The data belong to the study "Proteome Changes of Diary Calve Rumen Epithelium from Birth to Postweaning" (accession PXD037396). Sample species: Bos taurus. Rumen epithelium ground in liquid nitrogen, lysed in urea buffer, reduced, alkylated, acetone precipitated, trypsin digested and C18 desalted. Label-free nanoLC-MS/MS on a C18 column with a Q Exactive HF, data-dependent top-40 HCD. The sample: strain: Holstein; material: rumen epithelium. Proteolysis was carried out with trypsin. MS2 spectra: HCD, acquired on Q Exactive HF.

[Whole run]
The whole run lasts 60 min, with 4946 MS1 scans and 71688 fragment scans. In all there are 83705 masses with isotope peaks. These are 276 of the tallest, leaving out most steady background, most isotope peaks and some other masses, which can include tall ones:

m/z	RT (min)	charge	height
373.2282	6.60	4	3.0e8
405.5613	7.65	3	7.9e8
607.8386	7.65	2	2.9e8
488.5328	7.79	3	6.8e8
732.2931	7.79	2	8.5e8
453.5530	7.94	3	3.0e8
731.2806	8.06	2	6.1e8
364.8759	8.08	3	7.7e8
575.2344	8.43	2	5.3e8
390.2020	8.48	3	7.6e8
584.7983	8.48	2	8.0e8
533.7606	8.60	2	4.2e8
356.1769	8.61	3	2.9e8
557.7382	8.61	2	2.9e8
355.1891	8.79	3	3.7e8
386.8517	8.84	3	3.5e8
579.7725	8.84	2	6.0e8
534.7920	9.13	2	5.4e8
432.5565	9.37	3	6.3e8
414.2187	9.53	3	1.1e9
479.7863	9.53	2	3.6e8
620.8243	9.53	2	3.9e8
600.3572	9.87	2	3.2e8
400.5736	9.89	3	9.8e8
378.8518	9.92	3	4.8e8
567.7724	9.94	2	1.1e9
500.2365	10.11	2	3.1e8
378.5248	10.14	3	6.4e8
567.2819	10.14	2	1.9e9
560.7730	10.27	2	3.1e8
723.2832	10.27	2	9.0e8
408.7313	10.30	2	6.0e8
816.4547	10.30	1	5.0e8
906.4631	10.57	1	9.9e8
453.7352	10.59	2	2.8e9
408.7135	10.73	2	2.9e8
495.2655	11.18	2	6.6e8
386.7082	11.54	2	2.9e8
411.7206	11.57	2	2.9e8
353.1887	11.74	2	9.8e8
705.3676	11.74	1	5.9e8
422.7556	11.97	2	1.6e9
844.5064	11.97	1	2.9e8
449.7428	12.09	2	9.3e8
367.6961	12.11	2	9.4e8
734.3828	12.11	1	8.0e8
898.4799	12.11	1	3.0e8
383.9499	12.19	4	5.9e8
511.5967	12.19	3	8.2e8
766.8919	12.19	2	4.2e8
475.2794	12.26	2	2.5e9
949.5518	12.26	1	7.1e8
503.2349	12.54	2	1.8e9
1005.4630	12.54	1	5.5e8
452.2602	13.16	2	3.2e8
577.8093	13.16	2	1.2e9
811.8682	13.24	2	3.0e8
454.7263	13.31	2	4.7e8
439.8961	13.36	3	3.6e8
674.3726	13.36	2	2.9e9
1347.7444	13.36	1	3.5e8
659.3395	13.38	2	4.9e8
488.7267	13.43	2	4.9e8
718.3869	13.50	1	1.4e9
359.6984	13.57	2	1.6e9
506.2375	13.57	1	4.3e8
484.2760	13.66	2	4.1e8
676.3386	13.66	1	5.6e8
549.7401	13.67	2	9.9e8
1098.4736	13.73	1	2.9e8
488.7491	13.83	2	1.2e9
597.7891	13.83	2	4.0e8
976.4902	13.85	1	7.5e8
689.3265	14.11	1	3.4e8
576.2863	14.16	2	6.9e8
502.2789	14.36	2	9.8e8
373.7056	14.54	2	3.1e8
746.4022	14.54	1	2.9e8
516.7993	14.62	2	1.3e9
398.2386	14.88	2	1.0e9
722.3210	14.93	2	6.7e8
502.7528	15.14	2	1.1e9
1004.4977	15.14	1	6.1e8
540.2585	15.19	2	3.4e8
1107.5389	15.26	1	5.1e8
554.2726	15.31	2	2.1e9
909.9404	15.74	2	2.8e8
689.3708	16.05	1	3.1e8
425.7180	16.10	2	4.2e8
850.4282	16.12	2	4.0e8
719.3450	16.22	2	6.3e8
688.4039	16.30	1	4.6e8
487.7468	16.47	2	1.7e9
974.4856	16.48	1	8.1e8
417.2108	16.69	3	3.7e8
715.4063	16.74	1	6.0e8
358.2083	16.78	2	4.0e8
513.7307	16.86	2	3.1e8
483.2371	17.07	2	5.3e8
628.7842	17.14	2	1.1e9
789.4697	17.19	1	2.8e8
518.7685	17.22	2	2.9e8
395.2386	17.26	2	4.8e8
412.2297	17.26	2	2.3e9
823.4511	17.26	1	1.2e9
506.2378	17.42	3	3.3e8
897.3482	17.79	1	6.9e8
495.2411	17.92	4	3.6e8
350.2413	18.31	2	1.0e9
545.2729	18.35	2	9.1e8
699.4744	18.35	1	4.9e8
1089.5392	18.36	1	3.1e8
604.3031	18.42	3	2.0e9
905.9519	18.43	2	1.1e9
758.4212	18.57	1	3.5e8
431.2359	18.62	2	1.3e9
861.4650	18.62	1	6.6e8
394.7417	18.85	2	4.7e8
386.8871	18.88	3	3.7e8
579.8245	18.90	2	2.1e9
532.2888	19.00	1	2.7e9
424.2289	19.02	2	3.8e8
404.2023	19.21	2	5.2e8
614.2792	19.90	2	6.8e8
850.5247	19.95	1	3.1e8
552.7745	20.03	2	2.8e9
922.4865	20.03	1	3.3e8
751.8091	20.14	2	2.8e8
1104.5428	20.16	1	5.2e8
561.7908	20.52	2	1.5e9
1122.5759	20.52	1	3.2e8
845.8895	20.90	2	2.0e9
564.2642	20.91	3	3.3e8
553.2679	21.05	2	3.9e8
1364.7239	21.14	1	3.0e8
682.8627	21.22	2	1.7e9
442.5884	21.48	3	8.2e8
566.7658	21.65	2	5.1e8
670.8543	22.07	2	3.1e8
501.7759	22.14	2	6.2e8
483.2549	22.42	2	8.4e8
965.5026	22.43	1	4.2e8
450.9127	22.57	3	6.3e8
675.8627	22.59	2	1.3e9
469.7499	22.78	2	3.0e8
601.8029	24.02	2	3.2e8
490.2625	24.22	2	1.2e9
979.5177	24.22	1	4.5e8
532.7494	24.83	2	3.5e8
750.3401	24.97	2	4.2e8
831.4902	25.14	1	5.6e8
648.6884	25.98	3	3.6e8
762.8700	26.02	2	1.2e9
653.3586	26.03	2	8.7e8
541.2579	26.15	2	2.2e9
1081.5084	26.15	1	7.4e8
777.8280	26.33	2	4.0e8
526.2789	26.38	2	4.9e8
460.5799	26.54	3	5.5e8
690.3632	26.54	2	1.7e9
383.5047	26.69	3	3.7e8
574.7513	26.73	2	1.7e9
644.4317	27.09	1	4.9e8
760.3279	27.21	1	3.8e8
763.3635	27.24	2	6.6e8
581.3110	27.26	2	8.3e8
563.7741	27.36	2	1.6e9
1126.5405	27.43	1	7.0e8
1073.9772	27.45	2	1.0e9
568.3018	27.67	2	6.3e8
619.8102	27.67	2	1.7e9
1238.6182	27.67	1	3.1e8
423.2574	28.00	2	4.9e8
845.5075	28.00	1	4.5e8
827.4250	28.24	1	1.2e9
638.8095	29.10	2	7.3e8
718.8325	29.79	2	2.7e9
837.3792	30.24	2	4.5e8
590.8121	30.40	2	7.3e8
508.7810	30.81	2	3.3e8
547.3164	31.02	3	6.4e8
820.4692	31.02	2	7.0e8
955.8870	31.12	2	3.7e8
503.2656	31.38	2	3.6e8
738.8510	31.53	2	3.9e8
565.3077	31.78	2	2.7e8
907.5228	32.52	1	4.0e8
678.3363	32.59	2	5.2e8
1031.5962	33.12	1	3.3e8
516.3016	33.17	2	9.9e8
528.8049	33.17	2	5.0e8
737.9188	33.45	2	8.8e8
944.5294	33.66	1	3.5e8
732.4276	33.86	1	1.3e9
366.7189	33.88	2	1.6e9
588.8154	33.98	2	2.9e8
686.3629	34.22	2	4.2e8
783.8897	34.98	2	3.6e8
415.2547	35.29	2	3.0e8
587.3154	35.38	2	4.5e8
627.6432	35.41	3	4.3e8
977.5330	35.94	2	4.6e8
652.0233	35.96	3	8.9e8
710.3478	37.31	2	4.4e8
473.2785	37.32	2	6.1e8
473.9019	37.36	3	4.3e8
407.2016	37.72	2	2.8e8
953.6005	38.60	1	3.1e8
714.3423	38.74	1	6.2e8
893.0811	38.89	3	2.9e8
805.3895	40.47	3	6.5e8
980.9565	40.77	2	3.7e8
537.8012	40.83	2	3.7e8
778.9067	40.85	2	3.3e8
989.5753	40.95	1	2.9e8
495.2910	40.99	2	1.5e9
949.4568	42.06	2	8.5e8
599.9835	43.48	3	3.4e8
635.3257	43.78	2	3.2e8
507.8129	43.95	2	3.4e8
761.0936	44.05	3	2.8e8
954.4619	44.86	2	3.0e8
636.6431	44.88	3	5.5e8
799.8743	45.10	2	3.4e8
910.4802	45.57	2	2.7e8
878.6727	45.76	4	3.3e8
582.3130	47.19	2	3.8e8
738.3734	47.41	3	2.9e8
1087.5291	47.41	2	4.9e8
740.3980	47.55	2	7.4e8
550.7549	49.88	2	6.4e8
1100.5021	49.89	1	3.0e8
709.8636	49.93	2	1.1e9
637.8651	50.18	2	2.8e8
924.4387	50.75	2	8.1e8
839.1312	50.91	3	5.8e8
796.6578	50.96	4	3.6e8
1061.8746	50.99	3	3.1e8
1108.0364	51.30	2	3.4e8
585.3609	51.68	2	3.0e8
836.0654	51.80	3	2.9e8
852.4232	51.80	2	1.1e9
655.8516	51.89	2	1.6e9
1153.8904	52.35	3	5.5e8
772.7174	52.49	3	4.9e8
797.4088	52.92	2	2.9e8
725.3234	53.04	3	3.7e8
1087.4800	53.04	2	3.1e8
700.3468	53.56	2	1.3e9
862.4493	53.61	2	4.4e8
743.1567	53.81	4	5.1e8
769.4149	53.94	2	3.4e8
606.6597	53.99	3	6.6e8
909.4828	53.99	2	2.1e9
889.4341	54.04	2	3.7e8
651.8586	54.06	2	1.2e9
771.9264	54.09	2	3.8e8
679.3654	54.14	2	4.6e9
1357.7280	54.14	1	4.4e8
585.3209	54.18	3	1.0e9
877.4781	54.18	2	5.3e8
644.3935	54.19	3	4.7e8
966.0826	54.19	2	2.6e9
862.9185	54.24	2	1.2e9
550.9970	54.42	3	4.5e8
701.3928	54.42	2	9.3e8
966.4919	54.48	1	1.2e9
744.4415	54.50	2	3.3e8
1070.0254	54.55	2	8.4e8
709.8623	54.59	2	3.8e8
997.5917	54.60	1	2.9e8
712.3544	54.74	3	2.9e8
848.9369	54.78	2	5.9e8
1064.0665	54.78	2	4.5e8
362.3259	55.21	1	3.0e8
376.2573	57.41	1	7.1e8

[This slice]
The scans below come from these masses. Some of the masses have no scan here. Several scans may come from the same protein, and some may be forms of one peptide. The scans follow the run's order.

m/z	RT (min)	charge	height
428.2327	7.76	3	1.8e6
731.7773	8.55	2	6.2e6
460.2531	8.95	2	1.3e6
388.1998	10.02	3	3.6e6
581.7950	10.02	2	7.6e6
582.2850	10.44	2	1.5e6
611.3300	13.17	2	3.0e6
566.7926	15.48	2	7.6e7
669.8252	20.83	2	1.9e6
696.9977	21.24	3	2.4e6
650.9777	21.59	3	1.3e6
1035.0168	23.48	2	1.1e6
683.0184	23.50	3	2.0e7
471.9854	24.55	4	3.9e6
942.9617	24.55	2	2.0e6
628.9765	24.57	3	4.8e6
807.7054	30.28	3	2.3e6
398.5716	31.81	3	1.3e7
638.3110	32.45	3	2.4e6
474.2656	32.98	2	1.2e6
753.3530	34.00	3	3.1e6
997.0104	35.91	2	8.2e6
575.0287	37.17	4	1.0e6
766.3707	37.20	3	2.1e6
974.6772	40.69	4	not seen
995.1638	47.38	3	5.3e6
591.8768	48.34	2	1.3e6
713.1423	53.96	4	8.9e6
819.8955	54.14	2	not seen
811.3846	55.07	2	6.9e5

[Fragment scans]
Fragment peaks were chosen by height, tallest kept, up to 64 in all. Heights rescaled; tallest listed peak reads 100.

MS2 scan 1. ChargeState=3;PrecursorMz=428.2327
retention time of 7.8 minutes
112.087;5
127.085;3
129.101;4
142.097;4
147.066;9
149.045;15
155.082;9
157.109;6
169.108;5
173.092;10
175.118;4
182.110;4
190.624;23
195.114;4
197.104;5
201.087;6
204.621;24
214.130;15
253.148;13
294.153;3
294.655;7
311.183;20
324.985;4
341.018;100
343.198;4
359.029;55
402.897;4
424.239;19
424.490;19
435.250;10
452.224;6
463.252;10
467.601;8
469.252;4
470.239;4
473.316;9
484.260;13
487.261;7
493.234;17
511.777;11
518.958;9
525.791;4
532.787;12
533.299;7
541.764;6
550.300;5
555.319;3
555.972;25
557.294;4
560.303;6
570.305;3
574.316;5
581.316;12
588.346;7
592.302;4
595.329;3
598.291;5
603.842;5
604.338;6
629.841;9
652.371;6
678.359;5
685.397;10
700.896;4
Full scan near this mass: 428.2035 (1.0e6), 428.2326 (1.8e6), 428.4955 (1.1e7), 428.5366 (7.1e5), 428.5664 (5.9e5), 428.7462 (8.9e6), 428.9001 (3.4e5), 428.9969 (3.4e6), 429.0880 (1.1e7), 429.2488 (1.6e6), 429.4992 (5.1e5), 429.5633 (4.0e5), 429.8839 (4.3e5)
Peak identities: R-NH3 immonium 112.087, y1-H2O 129.101, y6^2 343.198, b4-H2O 452.224, b4 470.239, y4 473.316, y5 588.346, b5 598.291, y6 685.397
Sequence: ERPSQPDGLRK [good]

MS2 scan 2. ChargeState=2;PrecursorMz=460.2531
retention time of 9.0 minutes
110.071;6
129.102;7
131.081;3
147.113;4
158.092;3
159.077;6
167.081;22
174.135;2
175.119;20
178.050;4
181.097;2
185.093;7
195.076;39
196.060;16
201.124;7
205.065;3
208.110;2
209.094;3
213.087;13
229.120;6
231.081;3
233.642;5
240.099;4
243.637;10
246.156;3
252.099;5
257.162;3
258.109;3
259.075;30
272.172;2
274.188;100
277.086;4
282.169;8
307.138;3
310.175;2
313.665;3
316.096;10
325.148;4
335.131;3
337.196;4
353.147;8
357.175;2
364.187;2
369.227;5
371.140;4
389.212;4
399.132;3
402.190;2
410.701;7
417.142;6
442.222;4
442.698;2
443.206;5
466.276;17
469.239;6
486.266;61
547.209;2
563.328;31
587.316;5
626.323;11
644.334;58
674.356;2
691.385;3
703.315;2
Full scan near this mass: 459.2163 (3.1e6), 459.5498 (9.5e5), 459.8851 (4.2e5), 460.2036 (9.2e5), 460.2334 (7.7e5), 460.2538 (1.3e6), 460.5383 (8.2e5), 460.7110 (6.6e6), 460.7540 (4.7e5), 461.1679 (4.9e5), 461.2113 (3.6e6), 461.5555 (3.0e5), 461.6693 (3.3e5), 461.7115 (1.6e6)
Peak identities: y1-NH3 158.092, y1 175.119, a2 201.124, b2 229.120, y4^2 233.642, y2 272.172, y5^2 282.169, b3 357.175, y3 369.227, y4 466.276, y5 563.328, y6-NH3 674.356, y6 691.385
Sequence: VEQPPPPR [firm]
Probable co-eluting peptide: EM(+15.99)GTPDVR (2+, m/z 460.71): y2 274.188, b2 277.086, y3 389.212, y4 486.266, y5 587.316, y6 644.334

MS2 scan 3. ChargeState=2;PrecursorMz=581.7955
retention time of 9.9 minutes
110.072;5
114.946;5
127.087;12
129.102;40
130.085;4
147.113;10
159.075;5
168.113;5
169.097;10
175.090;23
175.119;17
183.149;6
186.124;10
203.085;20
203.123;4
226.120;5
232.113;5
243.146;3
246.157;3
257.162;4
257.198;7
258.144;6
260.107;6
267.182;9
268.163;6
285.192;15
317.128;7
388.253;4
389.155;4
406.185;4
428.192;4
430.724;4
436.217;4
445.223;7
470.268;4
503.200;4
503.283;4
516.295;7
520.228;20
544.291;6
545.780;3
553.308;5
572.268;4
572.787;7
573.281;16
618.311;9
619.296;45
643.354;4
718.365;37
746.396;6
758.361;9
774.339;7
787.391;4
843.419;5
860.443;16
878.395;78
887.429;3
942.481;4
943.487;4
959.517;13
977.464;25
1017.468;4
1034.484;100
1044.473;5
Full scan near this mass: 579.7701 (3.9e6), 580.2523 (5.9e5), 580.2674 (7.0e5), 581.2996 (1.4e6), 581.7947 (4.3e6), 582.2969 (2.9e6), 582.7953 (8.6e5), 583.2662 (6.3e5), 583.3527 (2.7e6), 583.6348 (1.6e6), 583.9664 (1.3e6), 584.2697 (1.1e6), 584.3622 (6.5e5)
Peak identities: b2-H2O 168.113, b2-NH3 169.097, y1 175.119, b2 186.124, int VC(+57.02)-CO 232.113, y2 246.157, a3 257.198, int VC(+57.02) 260.107, b3-H2O 267.182, b3-NH3 268.163, b3 285.192, int GVC(+57.02) 317.128, y3-NH3 389.155, y3 406.185, b4-NH3 428.192, b4 445.223, y4-NH3 503.200, a5 516.295, y4 520.228, b5 544.291, prec-H2O^2 572.787, prec-NH3^2 573.281, y5 619.296, b6 643.354, y6 718.365, y7 878.395, y8 977.464, y9-NH3 1017.468, y9 1034.484
Sequence: KGVC(+57.02)VVNC(+57.02)AR [firm]

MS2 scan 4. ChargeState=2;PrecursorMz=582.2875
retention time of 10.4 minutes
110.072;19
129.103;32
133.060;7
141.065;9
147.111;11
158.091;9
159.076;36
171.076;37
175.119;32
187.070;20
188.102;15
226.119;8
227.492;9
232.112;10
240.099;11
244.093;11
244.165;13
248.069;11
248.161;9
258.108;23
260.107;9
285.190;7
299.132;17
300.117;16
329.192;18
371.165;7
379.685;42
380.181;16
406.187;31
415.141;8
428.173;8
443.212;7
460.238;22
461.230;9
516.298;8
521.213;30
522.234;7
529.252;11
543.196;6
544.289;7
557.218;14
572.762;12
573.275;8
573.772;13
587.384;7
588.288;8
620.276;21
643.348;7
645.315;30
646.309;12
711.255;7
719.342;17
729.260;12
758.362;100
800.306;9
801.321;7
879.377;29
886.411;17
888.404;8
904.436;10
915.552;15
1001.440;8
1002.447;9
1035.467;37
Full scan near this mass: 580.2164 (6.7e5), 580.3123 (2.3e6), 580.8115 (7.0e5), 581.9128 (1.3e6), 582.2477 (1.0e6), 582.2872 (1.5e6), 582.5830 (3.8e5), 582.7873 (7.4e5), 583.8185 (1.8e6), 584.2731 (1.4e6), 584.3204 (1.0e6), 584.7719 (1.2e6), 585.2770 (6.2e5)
Against scan 3, this peptide measures about 0.98 Da heavier. The peaks in common include scan 3's b3, b5, b6, y1 and y3. Shifted by that mass: scan 3's y4 to 521.213, y5 to 620.276, y6 to 719.342, y7 to 879.377, y9 to 1035.467.
Peak identities: y1-NH3 158.091, y1 175.119, b3 285.190, y3 406.187, a5 516.298, y4 521.213, b5 544.289, prec-H2O^2 573.275, prec-NH3^2 573.772, y5 620.276, b6 643.348, y6 719.342, y7 879.377, y9 1035.467
Sequence: KGVC(+57.02)VVN(+0.98)C(+57.02)AR [firm]

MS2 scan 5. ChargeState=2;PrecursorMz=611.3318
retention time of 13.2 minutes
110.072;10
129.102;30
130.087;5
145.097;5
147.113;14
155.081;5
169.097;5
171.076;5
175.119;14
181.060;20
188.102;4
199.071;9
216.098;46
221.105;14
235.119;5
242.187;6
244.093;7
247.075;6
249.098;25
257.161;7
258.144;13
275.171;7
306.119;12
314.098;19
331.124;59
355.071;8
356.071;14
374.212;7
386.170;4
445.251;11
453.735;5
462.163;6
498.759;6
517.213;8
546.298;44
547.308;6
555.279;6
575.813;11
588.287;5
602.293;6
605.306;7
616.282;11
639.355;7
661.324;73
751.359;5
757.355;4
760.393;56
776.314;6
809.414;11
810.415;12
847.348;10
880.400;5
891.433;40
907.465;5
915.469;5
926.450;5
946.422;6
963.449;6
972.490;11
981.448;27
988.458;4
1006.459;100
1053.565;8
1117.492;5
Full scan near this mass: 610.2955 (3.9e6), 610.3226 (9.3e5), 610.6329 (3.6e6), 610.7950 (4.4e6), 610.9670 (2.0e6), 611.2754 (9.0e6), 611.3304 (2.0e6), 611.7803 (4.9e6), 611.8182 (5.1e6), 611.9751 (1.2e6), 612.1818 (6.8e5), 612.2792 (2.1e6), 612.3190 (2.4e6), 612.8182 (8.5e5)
Peak identities: H immonium 110.072, y1-H2O 129.102, y1-NH3 130.087, y1 147.113, b2 169.097, y2-H2O 242.187, y11^2 575.813, y10 1053.565
Sequence: APGTEAAHVQLK [good]; else APGTEAAHVLQK [speculative]
The order of two neighbouring residues is in doubt.
Probable co-eluting peptide: SQDMVDTAAQR (2+, m/z 611.28): y1 175.119, b2 216.098, b3 331.124, y3 374.212, y4 445.251, b4 462.163, y5 546.298, y6 661.324, y7 760.393, y8 891.433, y9 1006.459

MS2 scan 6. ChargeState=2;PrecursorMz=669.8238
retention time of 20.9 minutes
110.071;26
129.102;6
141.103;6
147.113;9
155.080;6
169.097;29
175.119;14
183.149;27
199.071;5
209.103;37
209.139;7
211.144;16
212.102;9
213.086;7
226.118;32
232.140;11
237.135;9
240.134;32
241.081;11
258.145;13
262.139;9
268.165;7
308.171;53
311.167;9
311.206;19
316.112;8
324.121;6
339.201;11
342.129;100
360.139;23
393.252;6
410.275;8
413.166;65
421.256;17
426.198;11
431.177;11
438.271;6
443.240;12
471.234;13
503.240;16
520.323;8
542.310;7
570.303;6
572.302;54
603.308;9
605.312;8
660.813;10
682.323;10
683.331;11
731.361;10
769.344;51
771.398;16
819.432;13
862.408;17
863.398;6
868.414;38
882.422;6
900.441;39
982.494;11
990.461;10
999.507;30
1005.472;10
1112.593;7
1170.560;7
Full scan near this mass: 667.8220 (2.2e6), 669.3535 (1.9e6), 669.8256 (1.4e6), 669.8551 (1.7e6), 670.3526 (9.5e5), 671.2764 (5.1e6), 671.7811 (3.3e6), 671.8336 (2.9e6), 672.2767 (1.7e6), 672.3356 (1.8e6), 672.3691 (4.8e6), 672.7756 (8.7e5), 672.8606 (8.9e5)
Peak identities: H immonium 110.071, y1 175.119, y2 232.140, y8-NH3^2 426.198, a4 443.240, b4 471.234, y9^2 503.240, a5 542.310, b5 570.303, prec-H2O^2 660.813, y7 769.344, y8 868.414, y9 1005.472
Sequence: YGLHVSSAYEGR [firm]
Probable co-eluting peptide: AGPLVEAQPNVDK (2+, m/z 669.36): y1 147.113, b3 226.118, y2 262.139, b4 339.201, b5 438.271, y5 572.302, y7 771.398, y8 900.441, y9 999.507, y10 1112.593

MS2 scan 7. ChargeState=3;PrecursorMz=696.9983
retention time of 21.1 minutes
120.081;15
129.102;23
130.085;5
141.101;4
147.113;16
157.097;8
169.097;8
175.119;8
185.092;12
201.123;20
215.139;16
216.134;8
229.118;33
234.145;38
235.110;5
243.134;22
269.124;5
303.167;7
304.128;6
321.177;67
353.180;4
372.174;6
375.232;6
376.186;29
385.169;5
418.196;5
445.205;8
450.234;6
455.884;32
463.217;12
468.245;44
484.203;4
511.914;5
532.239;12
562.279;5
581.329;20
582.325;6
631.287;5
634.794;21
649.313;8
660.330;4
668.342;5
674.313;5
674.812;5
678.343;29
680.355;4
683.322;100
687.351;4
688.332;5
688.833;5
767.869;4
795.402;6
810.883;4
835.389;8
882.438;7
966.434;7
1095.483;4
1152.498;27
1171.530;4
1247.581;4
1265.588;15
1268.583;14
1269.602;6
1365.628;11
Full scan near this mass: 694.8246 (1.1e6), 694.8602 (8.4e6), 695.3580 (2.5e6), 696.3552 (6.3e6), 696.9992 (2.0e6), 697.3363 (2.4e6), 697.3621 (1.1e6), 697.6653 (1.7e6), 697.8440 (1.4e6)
Peak identities: y1 175.119, a2 215.139, b2 243.134, int PSPA 353.180, b3 372.174, y3 375.232, int PSPAP 450.234, int PPSSD 484.203, y12^2 634.794, y13-H2O^2 674.313, y13-NH3^2 674.812, y13^2 683.322, y7 795.402, y16^2 810.883, y8 882.438, y11 1171.530, y12 1268.583, y13 1365.628
Sequence: LEEPSPAPPSSDSPHADSLR [firm]

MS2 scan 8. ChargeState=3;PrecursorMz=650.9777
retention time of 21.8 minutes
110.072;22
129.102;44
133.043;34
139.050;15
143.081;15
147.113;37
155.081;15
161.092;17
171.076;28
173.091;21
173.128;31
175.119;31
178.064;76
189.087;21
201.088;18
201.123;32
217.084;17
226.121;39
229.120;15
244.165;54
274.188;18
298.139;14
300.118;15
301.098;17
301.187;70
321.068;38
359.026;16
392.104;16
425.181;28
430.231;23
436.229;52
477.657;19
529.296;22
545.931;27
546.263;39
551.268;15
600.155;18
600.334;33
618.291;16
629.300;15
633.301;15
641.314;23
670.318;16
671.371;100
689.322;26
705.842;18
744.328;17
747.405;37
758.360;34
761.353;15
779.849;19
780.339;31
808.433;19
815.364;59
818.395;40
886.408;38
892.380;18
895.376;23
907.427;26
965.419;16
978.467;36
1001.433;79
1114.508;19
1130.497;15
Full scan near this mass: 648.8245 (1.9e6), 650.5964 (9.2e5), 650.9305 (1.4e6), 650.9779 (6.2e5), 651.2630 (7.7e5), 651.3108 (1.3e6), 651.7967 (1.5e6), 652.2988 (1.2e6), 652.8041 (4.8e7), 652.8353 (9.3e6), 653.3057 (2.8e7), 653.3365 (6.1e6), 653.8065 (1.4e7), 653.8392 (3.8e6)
Peak identities: H immonium 110.072, y1-H2O 129.102, C(cam) immonium 133.043, y1 147.113, a2 173.128, b2 201.123, b3-H2O 298.139, y15^3 545.931, y15^3 13C 546.263, y12^2 641.314, y7 671.371, b12^2 689.322, y13^2 705.842, y14-NH3^2 761.353, y8 808.433, y15^2 818.395
Sequence: VTDPQEAEC(+57.02)LHPPVSSGK [good]

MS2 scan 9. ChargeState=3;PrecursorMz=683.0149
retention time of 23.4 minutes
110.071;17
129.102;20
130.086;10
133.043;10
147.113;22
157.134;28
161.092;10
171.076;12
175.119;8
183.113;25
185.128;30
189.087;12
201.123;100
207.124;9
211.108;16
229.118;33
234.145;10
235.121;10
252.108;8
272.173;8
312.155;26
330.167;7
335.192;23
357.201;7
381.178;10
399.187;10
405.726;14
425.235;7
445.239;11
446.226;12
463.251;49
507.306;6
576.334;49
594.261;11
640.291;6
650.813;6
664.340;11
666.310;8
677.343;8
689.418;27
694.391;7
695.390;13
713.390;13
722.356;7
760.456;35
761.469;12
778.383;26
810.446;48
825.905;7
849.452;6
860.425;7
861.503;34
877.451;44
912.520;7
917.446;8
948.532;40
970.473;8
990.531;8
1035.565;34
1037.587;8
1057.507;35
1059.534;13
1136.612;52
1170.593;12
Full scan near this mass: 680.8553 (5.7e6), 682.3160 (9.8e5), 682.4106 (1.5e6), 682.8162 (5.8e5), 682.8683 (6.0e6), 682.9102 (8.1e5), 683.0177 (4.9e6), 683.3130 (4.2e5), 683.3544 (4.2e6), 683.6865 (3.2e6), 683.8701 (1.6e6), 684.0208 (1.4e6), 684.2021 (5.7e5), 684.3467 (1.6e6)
Peak identities: H immonium 110.071, y1-H2O 129.102, y1-NH3 130.086, C(cam) immonium 133.043, y1 147.113, a2 157.134, int ST-CO 161.092, int ST-H2O 171.076, int IS-H2O 183.113, b2 185.128, int ST 189.087, int IS 201.123, int PH-CO 207.124, int PH 235.121, int NH 252.108, y3 335.192, y7^2 357.201, b7-NH3^2 381.178, y8^2 405.726, y5-H2O 445.239, y5-NH3 446.226, y5 463.251, y6 576.334, b6 664.340, prec-NH3^3 677.343, y7 713.390, b7 778.383, y8 810.446, a8 849.452, b8-NH3 860.425, b8 877.451, y9 970.473, b9 990.531, y10 1057.507, y11 1170.593
Sequence: ALVNHENVISC(+57.02)PHLGASTK [firm]
Probable co-eluting peptide: EVTSSTALIQTSK (2+, m/z 682.87): b2 229.118, y2 234.145, b3 330.167, y6 689.418, y7 760.456, y8 861.503, y9 948.532, y10 1035.565, y11 1136.612

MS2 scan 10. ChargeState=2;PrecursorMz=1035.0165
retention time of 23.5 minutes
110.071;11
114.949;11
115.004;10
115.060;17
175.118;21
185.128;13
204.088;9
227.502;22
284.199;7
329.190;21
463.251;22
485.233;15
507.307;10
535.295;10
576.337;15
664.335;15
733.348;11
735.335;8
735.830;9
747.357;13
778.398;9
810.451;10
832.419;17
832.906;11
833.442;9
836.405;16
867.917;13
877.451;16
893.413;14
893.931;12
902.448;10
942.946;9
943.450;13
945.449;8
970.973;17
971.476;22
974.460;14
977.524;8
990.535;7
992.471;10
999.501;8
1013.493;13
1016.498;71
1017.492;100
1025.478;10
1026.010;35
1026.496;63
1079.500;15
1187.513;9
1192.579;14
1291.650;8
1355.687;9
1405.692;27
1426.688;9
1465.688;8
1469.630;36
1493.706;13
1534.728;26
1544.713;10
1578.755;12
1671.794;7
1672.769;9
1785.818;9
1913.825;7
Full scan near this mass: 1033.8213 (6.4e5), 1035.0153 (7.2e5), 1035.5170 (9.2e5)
Peak identities: no assignments
Sequence: no reliable match

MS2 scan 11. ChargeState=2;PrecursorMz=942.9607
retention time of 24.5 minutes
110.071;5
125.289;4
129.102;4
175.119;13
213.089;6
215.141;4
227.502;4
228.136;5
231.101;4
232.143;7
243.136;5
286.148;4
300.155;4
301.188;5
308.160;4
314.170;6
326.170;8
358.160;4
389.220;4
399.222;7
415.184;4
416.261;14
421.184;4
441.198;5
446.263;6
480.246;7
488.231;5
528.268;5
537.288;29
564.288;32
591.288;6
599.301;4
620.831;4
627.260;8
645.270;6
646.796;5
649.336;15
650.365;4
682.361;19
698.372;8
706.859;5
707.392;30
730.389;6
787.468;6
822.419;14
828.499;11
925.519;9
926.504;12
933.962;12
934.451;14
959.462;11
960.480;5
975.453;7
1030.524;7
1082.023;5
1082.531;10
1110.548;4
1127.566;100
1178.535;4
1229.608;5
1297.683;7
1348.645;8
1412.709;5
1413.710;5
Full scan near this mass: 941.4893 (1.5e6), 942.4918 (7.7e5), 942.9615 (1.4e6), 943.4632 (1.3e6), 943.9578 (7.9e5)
Peak identities: H immonium 110.071, y1 175.119, b2-H2O 213.089, b2 231.101, y2 232.143, int LE 243.136, b3-H2O 326.170, int LED 358.160, int LEDG 415.184, int PAHD 421.184, y9^2 480.246, y5 537.288, y11^2 564.288, int PAHDGL 591.288, y12^2 620.831, b6-H2O 627.260, b6 645.270, y13^2 649.336, y6 650.365, y14^2 706.859, y7 707.392, y8 822.419, prec-H2O^2 933.962, prec-NH3^2 934.451, y9 959.462, y10 1030.524, y11-NH3 1110.548, y11 1127.566, b11 1178.535, y13 1297.683, b13 1348.645, y14 1412.709, y14 13C 1413.710
Sequence: ETLEDGLPAHDGLPAHGR [firm]

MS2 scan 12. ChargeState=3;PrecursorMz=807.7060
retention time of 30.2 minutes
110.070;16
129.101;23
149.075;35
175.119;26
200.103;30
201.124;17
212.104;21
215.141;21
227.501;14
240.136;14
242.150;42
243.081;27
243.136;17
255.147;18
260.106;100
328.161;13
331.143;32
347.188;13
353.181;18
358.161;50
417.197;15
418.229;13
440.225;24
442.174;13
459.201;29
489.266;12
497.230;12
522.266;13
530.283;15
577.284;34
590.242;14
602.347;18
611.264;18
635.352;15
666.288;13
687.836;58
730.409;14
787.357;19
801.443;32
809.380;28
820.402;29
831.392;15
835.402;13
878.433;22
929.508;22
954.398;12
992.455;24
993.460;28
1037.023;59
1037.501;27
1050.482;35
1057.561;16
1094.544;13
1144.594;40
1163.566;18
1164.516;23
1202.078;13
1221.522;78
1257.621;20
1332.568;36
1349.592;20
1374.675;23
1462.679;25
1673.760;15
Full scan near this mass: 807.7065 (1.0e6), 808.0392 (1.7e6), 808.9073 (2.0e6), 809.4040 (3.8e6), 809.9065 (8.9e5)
Peak identities: H immonium 110.070, int QA 200.103, y4-NH3^2 212.104, int QL 242.150, b2-NH3 243.081, y2 255.147, b2 260.106, int QAQ 328.161, b3 331.143, y4 440.225, b4-NH3 442.174, b4 459.201, y5 577.284, b5 590.242, y13^2 611.264, y14-H2O^2 666.288, y16-NH3^2 787.357, y8 820.402, b7 831.392, y10 992.455, y10 13C 993.460, y12 1164.516, y13 1221.522, b11 1257.621, y14-NH3 1332.568, y14 1349.592, y15 1462.679
Sequence: MQAQMQLQLQGGDGDSGVHGQHV [firm]
Probable co-eluting peptide: IEDLSQQAQLAAAEK (2+, m/z 807.92): b2 243.136, b3 358.161, y4 418.229, y5 489.266, y6 602.347, y7 730.409, y8 801.443, y9 929.508, y10 1057.561, y11 1144.594

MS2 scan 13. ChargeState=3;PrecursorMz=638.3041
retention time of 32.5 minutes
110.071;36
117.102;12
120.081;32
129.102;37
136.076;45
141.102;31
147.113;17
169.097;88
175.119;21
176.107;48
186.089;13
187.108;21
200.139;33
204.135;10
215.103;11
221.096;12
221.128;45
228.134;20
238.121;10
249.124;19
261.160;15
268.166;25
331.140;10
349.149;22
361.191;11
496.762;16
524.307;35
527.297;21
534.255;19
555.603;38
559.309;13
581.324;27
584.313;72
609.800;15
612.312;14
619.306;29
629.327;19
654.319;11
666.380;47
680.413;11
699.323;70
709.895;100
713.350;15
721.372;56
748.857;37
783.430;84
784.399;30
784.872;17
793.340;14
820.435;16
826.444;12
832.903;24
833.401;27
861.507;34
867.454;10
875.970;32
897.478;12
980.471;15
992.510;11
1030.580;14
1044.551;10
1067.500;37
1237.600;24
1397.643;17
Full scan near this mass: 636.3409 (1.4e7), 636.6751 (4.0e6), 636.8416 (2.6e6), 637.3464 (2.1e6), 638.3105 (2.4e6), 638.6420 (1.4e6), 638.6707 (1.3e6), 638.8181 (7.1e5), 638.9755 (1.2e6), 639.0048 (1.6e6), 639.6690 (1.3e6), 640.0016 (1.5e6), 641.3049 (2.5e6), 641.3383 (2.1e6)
Peak identities: H immonium 110.071, F immonium 120.081, y1 175.119, a2 221.128, b2 249.124, int PAV 268.166, int AVC(+57.02) 331.140, y7^2 361.191, y5 527.297, y10^2 534.255, y16^3 555.603, y6 584.313, y12^2 619.306, y13^2 699.323, y7 721.372, y14^2 748.857, y8 820.435, y16^2 832.903, y16^2 13C 833.401, y9 980.471, y10 1067.500, y12 1237.600, y13 1397.643
Sequence: FTPAVC(+57.02)GLSC(+57.02)VHGPTGPR [good]

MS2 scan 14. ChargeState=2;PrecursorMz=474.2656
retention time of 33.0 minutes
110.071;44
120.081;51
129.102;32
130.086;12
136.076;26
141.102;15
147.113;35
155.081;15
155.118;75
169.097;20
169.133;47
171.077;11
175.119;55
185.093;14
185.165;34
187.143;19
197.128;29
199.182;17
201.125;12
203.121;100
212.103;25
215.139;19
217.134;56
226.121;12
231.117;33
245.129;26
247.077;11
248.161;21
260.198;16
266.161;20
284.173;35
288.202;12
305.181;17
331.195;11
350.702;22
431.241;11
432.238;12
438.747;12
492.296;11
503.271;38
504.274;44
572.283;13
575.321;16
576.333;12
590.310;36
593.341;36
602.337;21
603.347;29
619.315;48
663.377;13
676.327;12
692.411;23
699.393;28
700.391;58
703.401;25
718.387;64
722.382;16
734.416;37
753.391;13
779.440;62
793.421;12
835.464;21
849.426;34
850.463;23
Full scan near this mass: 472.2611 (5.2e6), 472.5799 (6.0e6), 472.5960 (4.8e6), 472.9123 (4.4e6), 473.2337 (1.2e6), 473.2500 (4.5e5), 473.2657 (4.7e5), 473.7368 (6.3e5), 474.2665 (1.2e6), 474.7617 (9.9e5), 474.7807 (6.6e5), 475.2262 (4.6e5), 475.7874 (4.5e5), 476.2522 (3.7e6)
Peak identities: F immonium 120.081, a2 141.102, b2 169.097, y1 175.119, y8^2 438.747, y4 492.296, y5 593.341, y6 692.411, y7 779.440
Sequence: APSVTLGFR [firm]

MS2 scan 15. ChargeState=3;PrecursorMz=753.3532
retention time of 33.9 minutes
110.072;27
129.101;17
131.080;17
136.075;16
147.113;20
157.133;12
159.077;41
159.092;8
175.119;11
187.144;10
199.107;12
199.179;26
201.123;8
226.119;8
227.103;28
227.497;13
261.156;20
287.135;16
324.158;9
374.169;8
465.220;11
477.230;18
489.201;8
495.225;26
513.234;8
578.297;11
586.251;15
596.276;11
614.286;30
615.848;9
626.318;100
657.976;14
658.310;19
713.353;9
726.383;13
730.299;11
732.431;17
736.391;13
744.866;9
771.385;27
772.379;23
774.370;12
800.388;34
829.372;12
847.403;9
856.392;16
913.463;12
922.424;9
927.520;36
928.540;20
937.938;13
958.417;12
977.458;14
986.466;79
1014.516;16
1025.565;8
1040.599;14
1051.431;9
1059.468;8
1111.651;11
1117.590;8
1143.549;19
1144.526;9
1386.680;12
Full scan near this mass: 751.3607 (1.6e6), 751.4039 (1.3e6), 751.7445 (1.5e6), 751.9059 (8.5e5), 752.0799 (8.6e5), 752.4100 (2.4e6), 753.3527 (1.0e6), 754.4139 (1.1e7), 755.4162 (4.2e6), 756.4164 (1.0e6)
Peak identities: H immonium 110.072, y1-H2O 129.101, y2^2 131.080, y1 147.113, b2 159.077, y2 261.156, b3 287.135, int PEF 374.169, y4 477.230, int PPEFD 586.251, y5-H2O 596.276, y5 614.286, y18^3 657.976, y18^3 13C 658.310, y6 713.353, y7 800.388, y8 913.463, y17^2 937.938, y18-H2O^2 977.458, y18^2 986.466, y9 1014.516, y10 1143.549, y13 1386.680
Sequence: SAQPPEFDSGVETLSVHTDNK [firm]

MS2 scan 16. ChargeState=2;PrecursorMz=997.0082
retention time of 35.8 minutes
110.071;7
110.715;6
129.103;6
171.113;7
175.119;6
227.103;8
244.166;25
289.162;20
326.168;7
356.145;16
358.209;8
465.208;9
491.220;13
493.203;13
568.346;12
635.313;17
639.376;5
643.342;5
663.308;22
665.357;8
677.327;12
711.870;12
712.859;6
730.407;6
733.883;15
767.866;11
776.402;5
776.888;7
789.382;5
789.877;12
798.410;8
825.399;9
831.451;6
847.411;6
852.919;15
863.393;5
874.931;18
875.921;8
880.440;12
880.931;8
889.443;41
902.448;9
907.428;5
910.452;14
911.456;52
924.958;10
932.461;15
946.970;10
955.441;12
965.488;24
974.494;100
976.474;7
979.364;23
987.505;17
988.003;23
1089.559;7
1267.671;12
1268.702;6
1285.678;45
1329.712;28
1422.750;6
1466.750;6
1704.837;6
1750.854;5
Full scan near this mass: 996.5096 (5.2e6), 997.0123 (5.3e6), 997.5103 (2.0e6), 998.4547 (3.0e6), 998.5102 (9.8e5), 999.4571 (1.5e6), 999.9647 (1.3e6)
Peak identities: no assignments
Sequence: no confident match

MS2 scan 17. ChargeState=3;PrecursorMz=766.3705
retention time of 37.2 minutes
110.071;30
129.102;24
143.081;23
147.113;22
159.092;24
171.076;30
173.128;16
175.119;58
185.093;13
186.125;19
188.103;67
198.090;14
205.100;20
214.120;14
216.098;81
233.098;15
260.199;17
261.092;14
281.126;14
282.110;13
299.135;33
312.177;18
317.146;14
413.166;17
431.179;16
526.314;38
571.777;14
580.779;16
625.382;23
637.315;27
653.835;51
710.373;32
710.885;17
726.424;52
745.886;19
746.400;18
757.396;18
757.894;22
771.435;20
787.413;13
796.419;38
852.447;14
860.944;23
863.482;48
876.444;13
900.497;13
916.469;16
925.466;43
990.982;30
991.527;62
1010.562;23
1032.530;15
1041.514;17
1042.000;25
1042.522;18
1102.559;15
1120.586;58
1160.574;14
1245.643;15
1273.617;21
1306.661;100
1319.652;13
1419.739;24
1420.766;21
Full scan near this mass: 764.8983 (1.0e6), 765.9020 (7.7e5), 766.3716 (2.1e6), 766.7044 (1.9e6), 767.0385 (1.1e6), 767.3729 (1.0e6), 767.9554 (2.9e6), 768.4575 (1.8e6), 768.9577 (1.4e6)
Peak identities: H immonium 110.071, W immonium 159.092, y1 175.119, a2 188.103, b2-H2O 198.090, b2 216.098, int ME 261.092, b3-H2O 299.135, y2 312.177, b3 317.146, int EETA 431.179, y4 526.314, y5 625.382, y10^2 653.835, y11^2 710.373, y6 726.424, y12^2 745.886, y13-H2O^2 787.413, y13^2 796.419, y14^2 860.944, y7 863.482, y15-H2O^2 916.469, y15^2 925.466, y16^2 990.982, y8 991.527, y17^2 1041.514, y9-H2O 1102.559, y9 1120.586, y10 1306.661, y11 1419.739
Sequence: NTTMEETAIWEQHTVTLHR [firm]

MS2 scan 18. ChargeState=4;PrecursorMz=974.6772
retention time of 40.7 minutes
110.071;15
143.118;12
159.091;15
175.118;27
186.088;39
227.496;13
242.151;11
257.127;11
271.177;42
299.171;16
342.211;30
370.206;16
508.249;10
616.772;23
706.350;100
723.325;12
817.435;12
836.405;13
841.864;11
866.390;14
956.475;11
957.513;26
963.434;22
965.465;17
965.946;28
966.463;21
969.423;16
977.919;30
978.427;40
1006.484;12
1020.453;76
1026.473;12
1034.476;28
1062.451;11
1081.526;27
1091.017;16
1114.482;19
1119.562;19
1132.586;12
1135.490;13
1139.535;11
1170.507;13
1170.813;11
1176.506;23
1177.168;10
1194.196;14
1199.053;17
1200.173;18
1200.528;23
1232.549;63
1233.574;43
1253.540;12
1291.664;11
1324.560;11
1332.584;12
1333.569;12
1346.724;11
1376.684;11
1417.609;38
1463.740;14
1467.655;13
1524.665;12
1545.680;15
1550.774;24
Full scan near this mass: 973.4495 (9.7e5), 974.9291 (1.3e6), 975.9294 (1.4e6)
Peak identities: H immonium 110.071, W immonium 159.091, y1 175.118, b3 186.088, int AGL 242.151, a4 271.177, b4 299.171, a5 342.211, b5 370.206, y4 508.249, y11^2 616.772, y6 706.350, y16^2 841.864, y7 866.390, y8 963.434, y19-NH3^2 969.423, y19^2 977.919, b29^3 978.427, y9 1020.453, y20^2 1034.476, y21^2 1091.017, y10 1135.490, y23^2 1199.053, y11 1232.549, b26^2 1332.584, y14 1417.609, y15 1545.680
Sequence: GAGLAWGVHDC(+57.02)QSC(+57.02)SELLGNTHQGGAPDGPC(+57.02)PTGFER [firm]

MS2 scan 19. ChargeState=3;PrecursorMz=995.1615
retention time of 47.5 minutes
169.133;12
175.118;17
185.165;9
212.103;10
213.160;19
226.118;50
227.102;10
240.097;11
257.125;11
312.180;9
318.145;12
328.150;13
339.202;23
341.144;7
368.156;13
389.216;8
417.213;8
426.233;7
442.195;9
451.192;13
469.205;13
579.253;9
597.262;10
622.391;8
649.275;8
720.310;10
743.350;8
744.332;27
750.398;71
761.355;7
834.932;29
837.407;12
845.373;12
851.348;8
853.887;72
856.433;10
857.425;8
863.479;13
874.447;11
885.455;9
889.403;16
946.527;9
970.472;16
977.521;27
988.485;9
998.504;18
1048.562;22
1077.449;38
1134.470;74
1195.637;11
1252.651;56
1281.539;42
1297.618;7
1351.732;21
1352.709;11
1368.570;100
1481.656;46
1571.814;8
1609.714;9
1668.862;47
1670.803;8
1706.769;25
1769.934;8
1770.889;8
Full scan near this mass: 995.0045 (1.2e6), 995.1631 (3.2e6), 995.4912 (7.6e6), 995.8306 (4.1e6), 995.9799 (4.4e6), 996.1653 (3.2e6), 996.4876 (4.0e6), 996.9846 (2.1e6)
Peak identities: y1 175.118, int NP 212.103, int PE 227.102, b2-NH3 240.097, b2 257.125, y2 312.180, int PGY 318.145, int PET 328.150, int NPE 341.144, b3-NH3 368.156, int QFI 389.216, int PGYV 417.213, int NPET 442.195, b4-NH3 469.205, b5-NH3 597.262, b6-H2O 743.350, b6-NH3 744.332, y6 750.398, b6 761.355, y15^2 834.932, b7-H2O 856.433, b7-NH3 857.425, y7 863.479, b7 874.447, y16^2 885.455, b8-H2O 970.472, y8 977.521, b8 988.485, y18^2 998.504, y9 1048.562, y10 1195.637, y11 1252.651, b11-H2O 1297.618, y12 1351.732, y14 1571.814, y15 1668.862
Sequence: QQQTQFINPETPGYVGFANLPNQVHR [firm]
Probable co-eluting peptide: VLAPQISFGPEMASEEER (2+, m/z 995.49): b2 213.160, b6 622.391, y5 649.275, y6 720.310, y9 1077.449, y10 1134.470, y11 1281.539, y12 1368.570, y13 1481.656, y14 1609.714, y15 1706.769

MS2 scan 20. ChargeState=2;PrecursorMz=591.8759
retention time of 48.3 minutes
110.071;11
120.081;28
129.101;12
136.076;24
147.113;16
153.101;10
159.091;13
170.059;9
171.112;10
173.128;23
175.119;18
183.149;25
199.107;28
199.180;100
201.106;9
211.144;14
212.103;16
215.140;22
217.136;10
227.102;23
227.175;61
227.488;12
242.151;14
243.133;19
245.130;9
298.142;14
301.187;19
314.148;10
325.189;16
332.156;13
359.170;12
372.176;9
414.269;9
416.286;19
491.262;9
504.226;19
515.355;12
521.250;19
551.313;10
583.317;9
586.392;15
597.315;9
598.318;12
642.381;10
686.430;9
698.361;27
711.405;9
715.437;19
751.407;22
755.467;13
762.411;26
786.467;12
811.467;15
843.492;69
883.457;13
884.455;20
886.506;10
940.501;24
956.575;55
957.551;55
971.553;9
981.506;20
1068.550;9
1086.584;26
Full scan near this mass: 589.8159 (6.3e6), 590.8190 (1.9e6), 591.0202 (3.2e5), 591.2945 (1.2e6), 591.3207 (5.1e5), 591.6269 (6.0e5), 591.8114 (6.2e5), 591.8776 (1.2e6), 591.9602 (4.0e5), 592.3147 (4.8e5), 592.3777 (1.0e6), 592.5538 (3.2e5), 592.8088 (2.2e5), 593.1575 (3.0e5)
Peak identities: y1-H2O 129.101, y1 147.113, a2 199.180, b2 227.175, int LGA 242.151, y4 416.286, y5 515.355, y6 586.392, y7 715.437, y8 786.467, y9 843.492, y10 956.575
Sequence: LLLGAEAVGLVK [firm]

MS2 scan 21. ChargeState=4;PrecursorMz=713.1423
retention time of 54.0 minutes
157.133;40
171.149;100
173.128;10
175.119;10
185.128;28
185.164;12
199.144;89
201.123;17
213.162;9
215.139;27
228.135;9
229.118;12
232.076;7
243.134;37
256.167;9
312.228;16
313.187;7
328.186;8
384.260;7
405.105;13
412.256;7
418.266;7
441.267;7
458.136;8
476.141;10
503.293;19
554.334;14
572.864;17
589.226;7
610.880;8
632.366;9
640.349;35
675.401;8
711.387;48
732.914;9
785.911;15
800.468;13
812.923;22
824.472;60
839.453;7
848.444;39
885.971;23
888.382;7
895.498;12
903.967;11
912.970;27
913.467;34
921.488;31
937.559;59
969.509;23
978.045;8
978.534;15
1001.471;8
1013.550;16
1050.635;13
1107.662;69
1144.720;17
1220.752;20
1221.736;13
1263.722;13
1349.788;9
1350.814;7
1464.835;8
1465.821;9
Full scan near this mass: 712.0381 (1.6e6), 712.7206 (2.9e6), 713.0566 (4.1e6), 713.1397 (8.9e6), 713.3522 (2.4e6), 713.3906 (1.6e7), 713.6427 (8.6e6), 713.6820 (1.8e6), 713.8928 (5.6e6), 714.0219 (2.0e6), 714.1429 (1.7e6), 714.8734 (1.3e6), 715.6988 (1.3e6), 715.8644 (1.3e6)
Peak identities: a2 157.133, b2 185.128, y2-NH3 201.123, int AGV 228.135, b3 256.167, b4 313.187, a5 384.260, b5 412.256, y4 418.266, y11^2 632.366, y13^2 785.911, y7 800.468, b9 824.472, y15^2 885.971, b10 895.498, y16-NH3^2 912.970, y16-NH3^2 13C 913.467, y16^2 921.488, y17-NH3^2 969.509, y18^2 1013.550, y11 1263.722
Sequence: ALAGVVNAQALASIFC(+57.02)PHTKPWVSLAK [good]

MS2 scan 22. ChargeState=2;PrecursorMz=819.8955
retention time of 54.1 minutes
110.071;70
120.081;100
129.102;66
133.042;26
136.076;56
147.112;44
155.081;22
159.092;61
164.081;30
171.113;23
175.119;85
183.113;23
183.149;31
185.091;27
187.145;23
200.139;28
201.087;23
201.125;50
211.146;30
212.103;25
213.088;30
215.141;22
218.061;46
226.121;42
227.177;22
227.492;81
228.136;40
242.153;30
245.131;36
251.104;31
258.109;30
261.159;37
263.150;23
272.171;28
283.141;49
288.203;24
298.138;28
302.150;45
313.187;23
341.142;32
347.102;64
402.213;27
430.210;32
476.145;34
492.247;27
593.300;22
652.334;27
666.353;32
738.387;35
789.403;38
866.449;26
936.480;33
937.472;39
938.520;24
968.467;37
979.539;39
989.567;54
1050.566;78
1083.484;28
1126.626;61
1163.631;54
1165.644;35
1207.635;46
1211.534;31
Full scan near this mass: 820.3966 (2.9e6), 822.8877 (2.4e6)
Peak identities: F immonium 120.081, y1-H2O 129.102, a1 133.042, y1 147.112, b2 218.061, int ALQ 313.187, b3 347.102, b4 476.145, y4 492.247, y6 738.387, y7 866.449, y8 979.539, y9 1050.566, y10 1163.631
Sequence: C(+57.02)GEEIALQFVDMVK [firm]

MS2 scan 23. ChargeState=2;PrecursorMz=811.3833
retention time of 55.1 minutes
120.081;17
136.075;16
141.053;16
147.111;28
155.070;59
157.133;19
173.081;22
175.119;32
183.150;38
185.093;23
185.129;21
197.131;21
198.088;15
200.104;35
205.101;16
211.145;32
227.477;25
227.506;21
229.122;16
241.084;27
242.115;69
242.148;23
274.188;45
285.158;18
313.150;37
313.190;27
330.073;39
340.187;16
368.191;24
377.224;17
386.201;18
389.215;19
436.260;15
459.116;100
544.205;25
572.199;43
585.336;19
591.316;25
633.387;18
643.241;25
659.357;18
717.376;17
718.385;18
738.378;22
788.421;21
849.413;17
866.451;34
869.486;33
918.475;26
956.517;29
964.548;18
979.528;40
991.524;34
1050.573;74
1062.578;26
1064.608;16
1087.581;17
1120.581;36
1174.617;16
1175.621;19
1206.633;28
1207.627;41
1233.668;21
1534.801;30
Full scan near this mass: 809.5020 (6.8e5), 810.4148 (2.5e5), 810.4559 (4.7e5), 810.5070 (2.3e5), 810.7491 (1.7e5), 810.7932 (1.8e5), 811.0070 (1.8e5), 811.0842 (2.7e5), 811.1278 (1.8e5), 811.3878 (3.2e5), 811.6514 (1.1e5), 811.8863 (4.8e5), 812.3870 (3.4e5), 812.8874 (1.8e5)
Relative to scan 22, the neutral mass is about 17.02 Da lighter. Recurring here: that scan's y1, y6, y7, y8 and y9. Moved by the same mass: that scan's b3 to 330.073, b4 to 459.116.
Peak identities: F immonium 120.081, y1 147.111, b3 330.073, y3 377.224, int LQF 389.215, b4 459.116, a5 544.205, b5 572.199, y5 591.316, b6 643.241, y6 738.378, y7-NH3 849.413, y7 866.451, y8 979.528, y9 1050.573
Sequence: C(+39.99)GEEIALQFVDMVK [fair]

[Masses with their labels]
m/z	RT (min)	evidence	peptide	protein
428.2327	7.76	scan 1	ERPSQPDGLRK	EIF4G1
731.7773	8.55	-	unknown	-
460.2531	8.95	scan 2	VEQPPPPR	NECTIN4
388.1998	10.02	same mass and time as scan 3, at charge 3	KGVC(+57.02)VVNC(+57.02)AR	PHGDH
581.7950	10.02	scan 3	KGVC(+57.02)VVNC(+57.02)AR	PHGDH
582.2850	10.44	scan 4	KGVC(+57.02)VVN(+0.98)C(+57.02)AR	PHGDH
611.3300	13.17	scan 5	APGTEAAHVQLK	TJP1
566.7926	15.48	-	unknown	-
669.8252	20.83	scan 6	YGLHVSSAYEGR	NECTIN4
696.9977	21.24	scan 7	LEEPSPAPPSSDSPHADSLR	TJP1
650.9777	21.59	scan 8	VTDPQEAEC(+57.02)LHPPVSSGK	TTC1
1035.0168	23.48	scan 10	unknown	-
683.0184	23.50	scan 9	ALVNHENVISC(+57.02)PHLGASTK	PHGDH
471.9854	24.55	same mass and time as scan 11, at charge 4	ETLEDGLPAHDGLPAHGR	HMOX2
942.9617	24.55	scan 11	ETLEDGLPAHDGLPAHGR	HMOX2
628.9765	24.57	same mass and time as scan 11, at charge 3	ETLEDGLPAHDGLPAHGR	HMOX2
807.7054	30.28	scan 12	MQAQMQLQLQGGDGDSGVHGQHV	SEPTIN2
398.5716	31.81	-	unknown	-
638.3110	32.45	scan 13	FTPAVC(+57.02)GLSC(+57.02)VHGPTGPR	LTBP4
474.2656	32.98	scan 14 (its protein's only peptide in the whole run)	APSVTLGFR	MFSD10 (rests on one peptide)
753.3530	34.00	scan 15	SAQPPEFDSGVETLSVHTDNK	TJP1
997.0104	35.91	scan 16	unknown	-
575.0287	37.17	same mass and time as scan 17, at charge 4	NTTMEETAIWEQHTVTLHR	TJP1
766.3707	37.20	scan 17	NTTMEETAIWEQHTVTLHR	TJP1
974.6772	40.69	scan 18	GAGLAWGVHDC(+57.02)QSC(+57.02)SELLGNTHQGGAPDGPC(+57.02)PTGFER	LTBP4
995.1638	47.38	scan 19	QQQTQFINPETPGYVGFANLPNQVHR	SEPTIN2
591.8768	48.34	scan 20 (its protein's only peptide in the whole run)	LLLGAEAVGLVK	ANO10 (rests on one peptide)
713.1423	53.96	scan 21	ALAGVVNAQALASIFC(+57.02)PHTKPWVSLAK	PHGDH
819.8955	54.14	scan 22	C(+57.02)GEEIALQFVDMVK	PHGDH
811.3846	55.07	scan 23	C(+39.99)GEEIALQFVDMVK (uncertain)	PHGDH, if the peptide is right

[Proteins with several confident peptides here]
- Scans 2 and 6: 2 peptides of Nectin-4 (NECTIN4, Q5E9Z9). These scans cover residues 86-105 of its 510 residues.
- Scans 3, 4, 9, 21 and 22: 4 peptides of D-3-phosphoglycerate dehydrogenase (PHGDH, Q5EAD2). These scans cover residues 227-236, 271-289, 295-308 and 311-337 of its 533 residues. Scan 23 may belong here too.
- Scans 5, 7, 15 and 17: 4 peptides of Zona occludens protein 1 (TJP1, A0AAA9S4Y0). These scans cover residues 102-120, 1048-1079 and 1666-1686 of its 1855 residues.
- Scans 12 and 19: 2 peptides of Septin-2 (SEPTIN2, Q2NKY7). These scans cover residues 4-29 and 339-361 of its 361 residues.
- Scans 13 and 18: 2 peptides of Latent-transforming growth factor beta-binding protein 4 (LTBP4, A0AAA9T4E5). These scans cover residues 36-53 and 247-283 of its 1551 residues.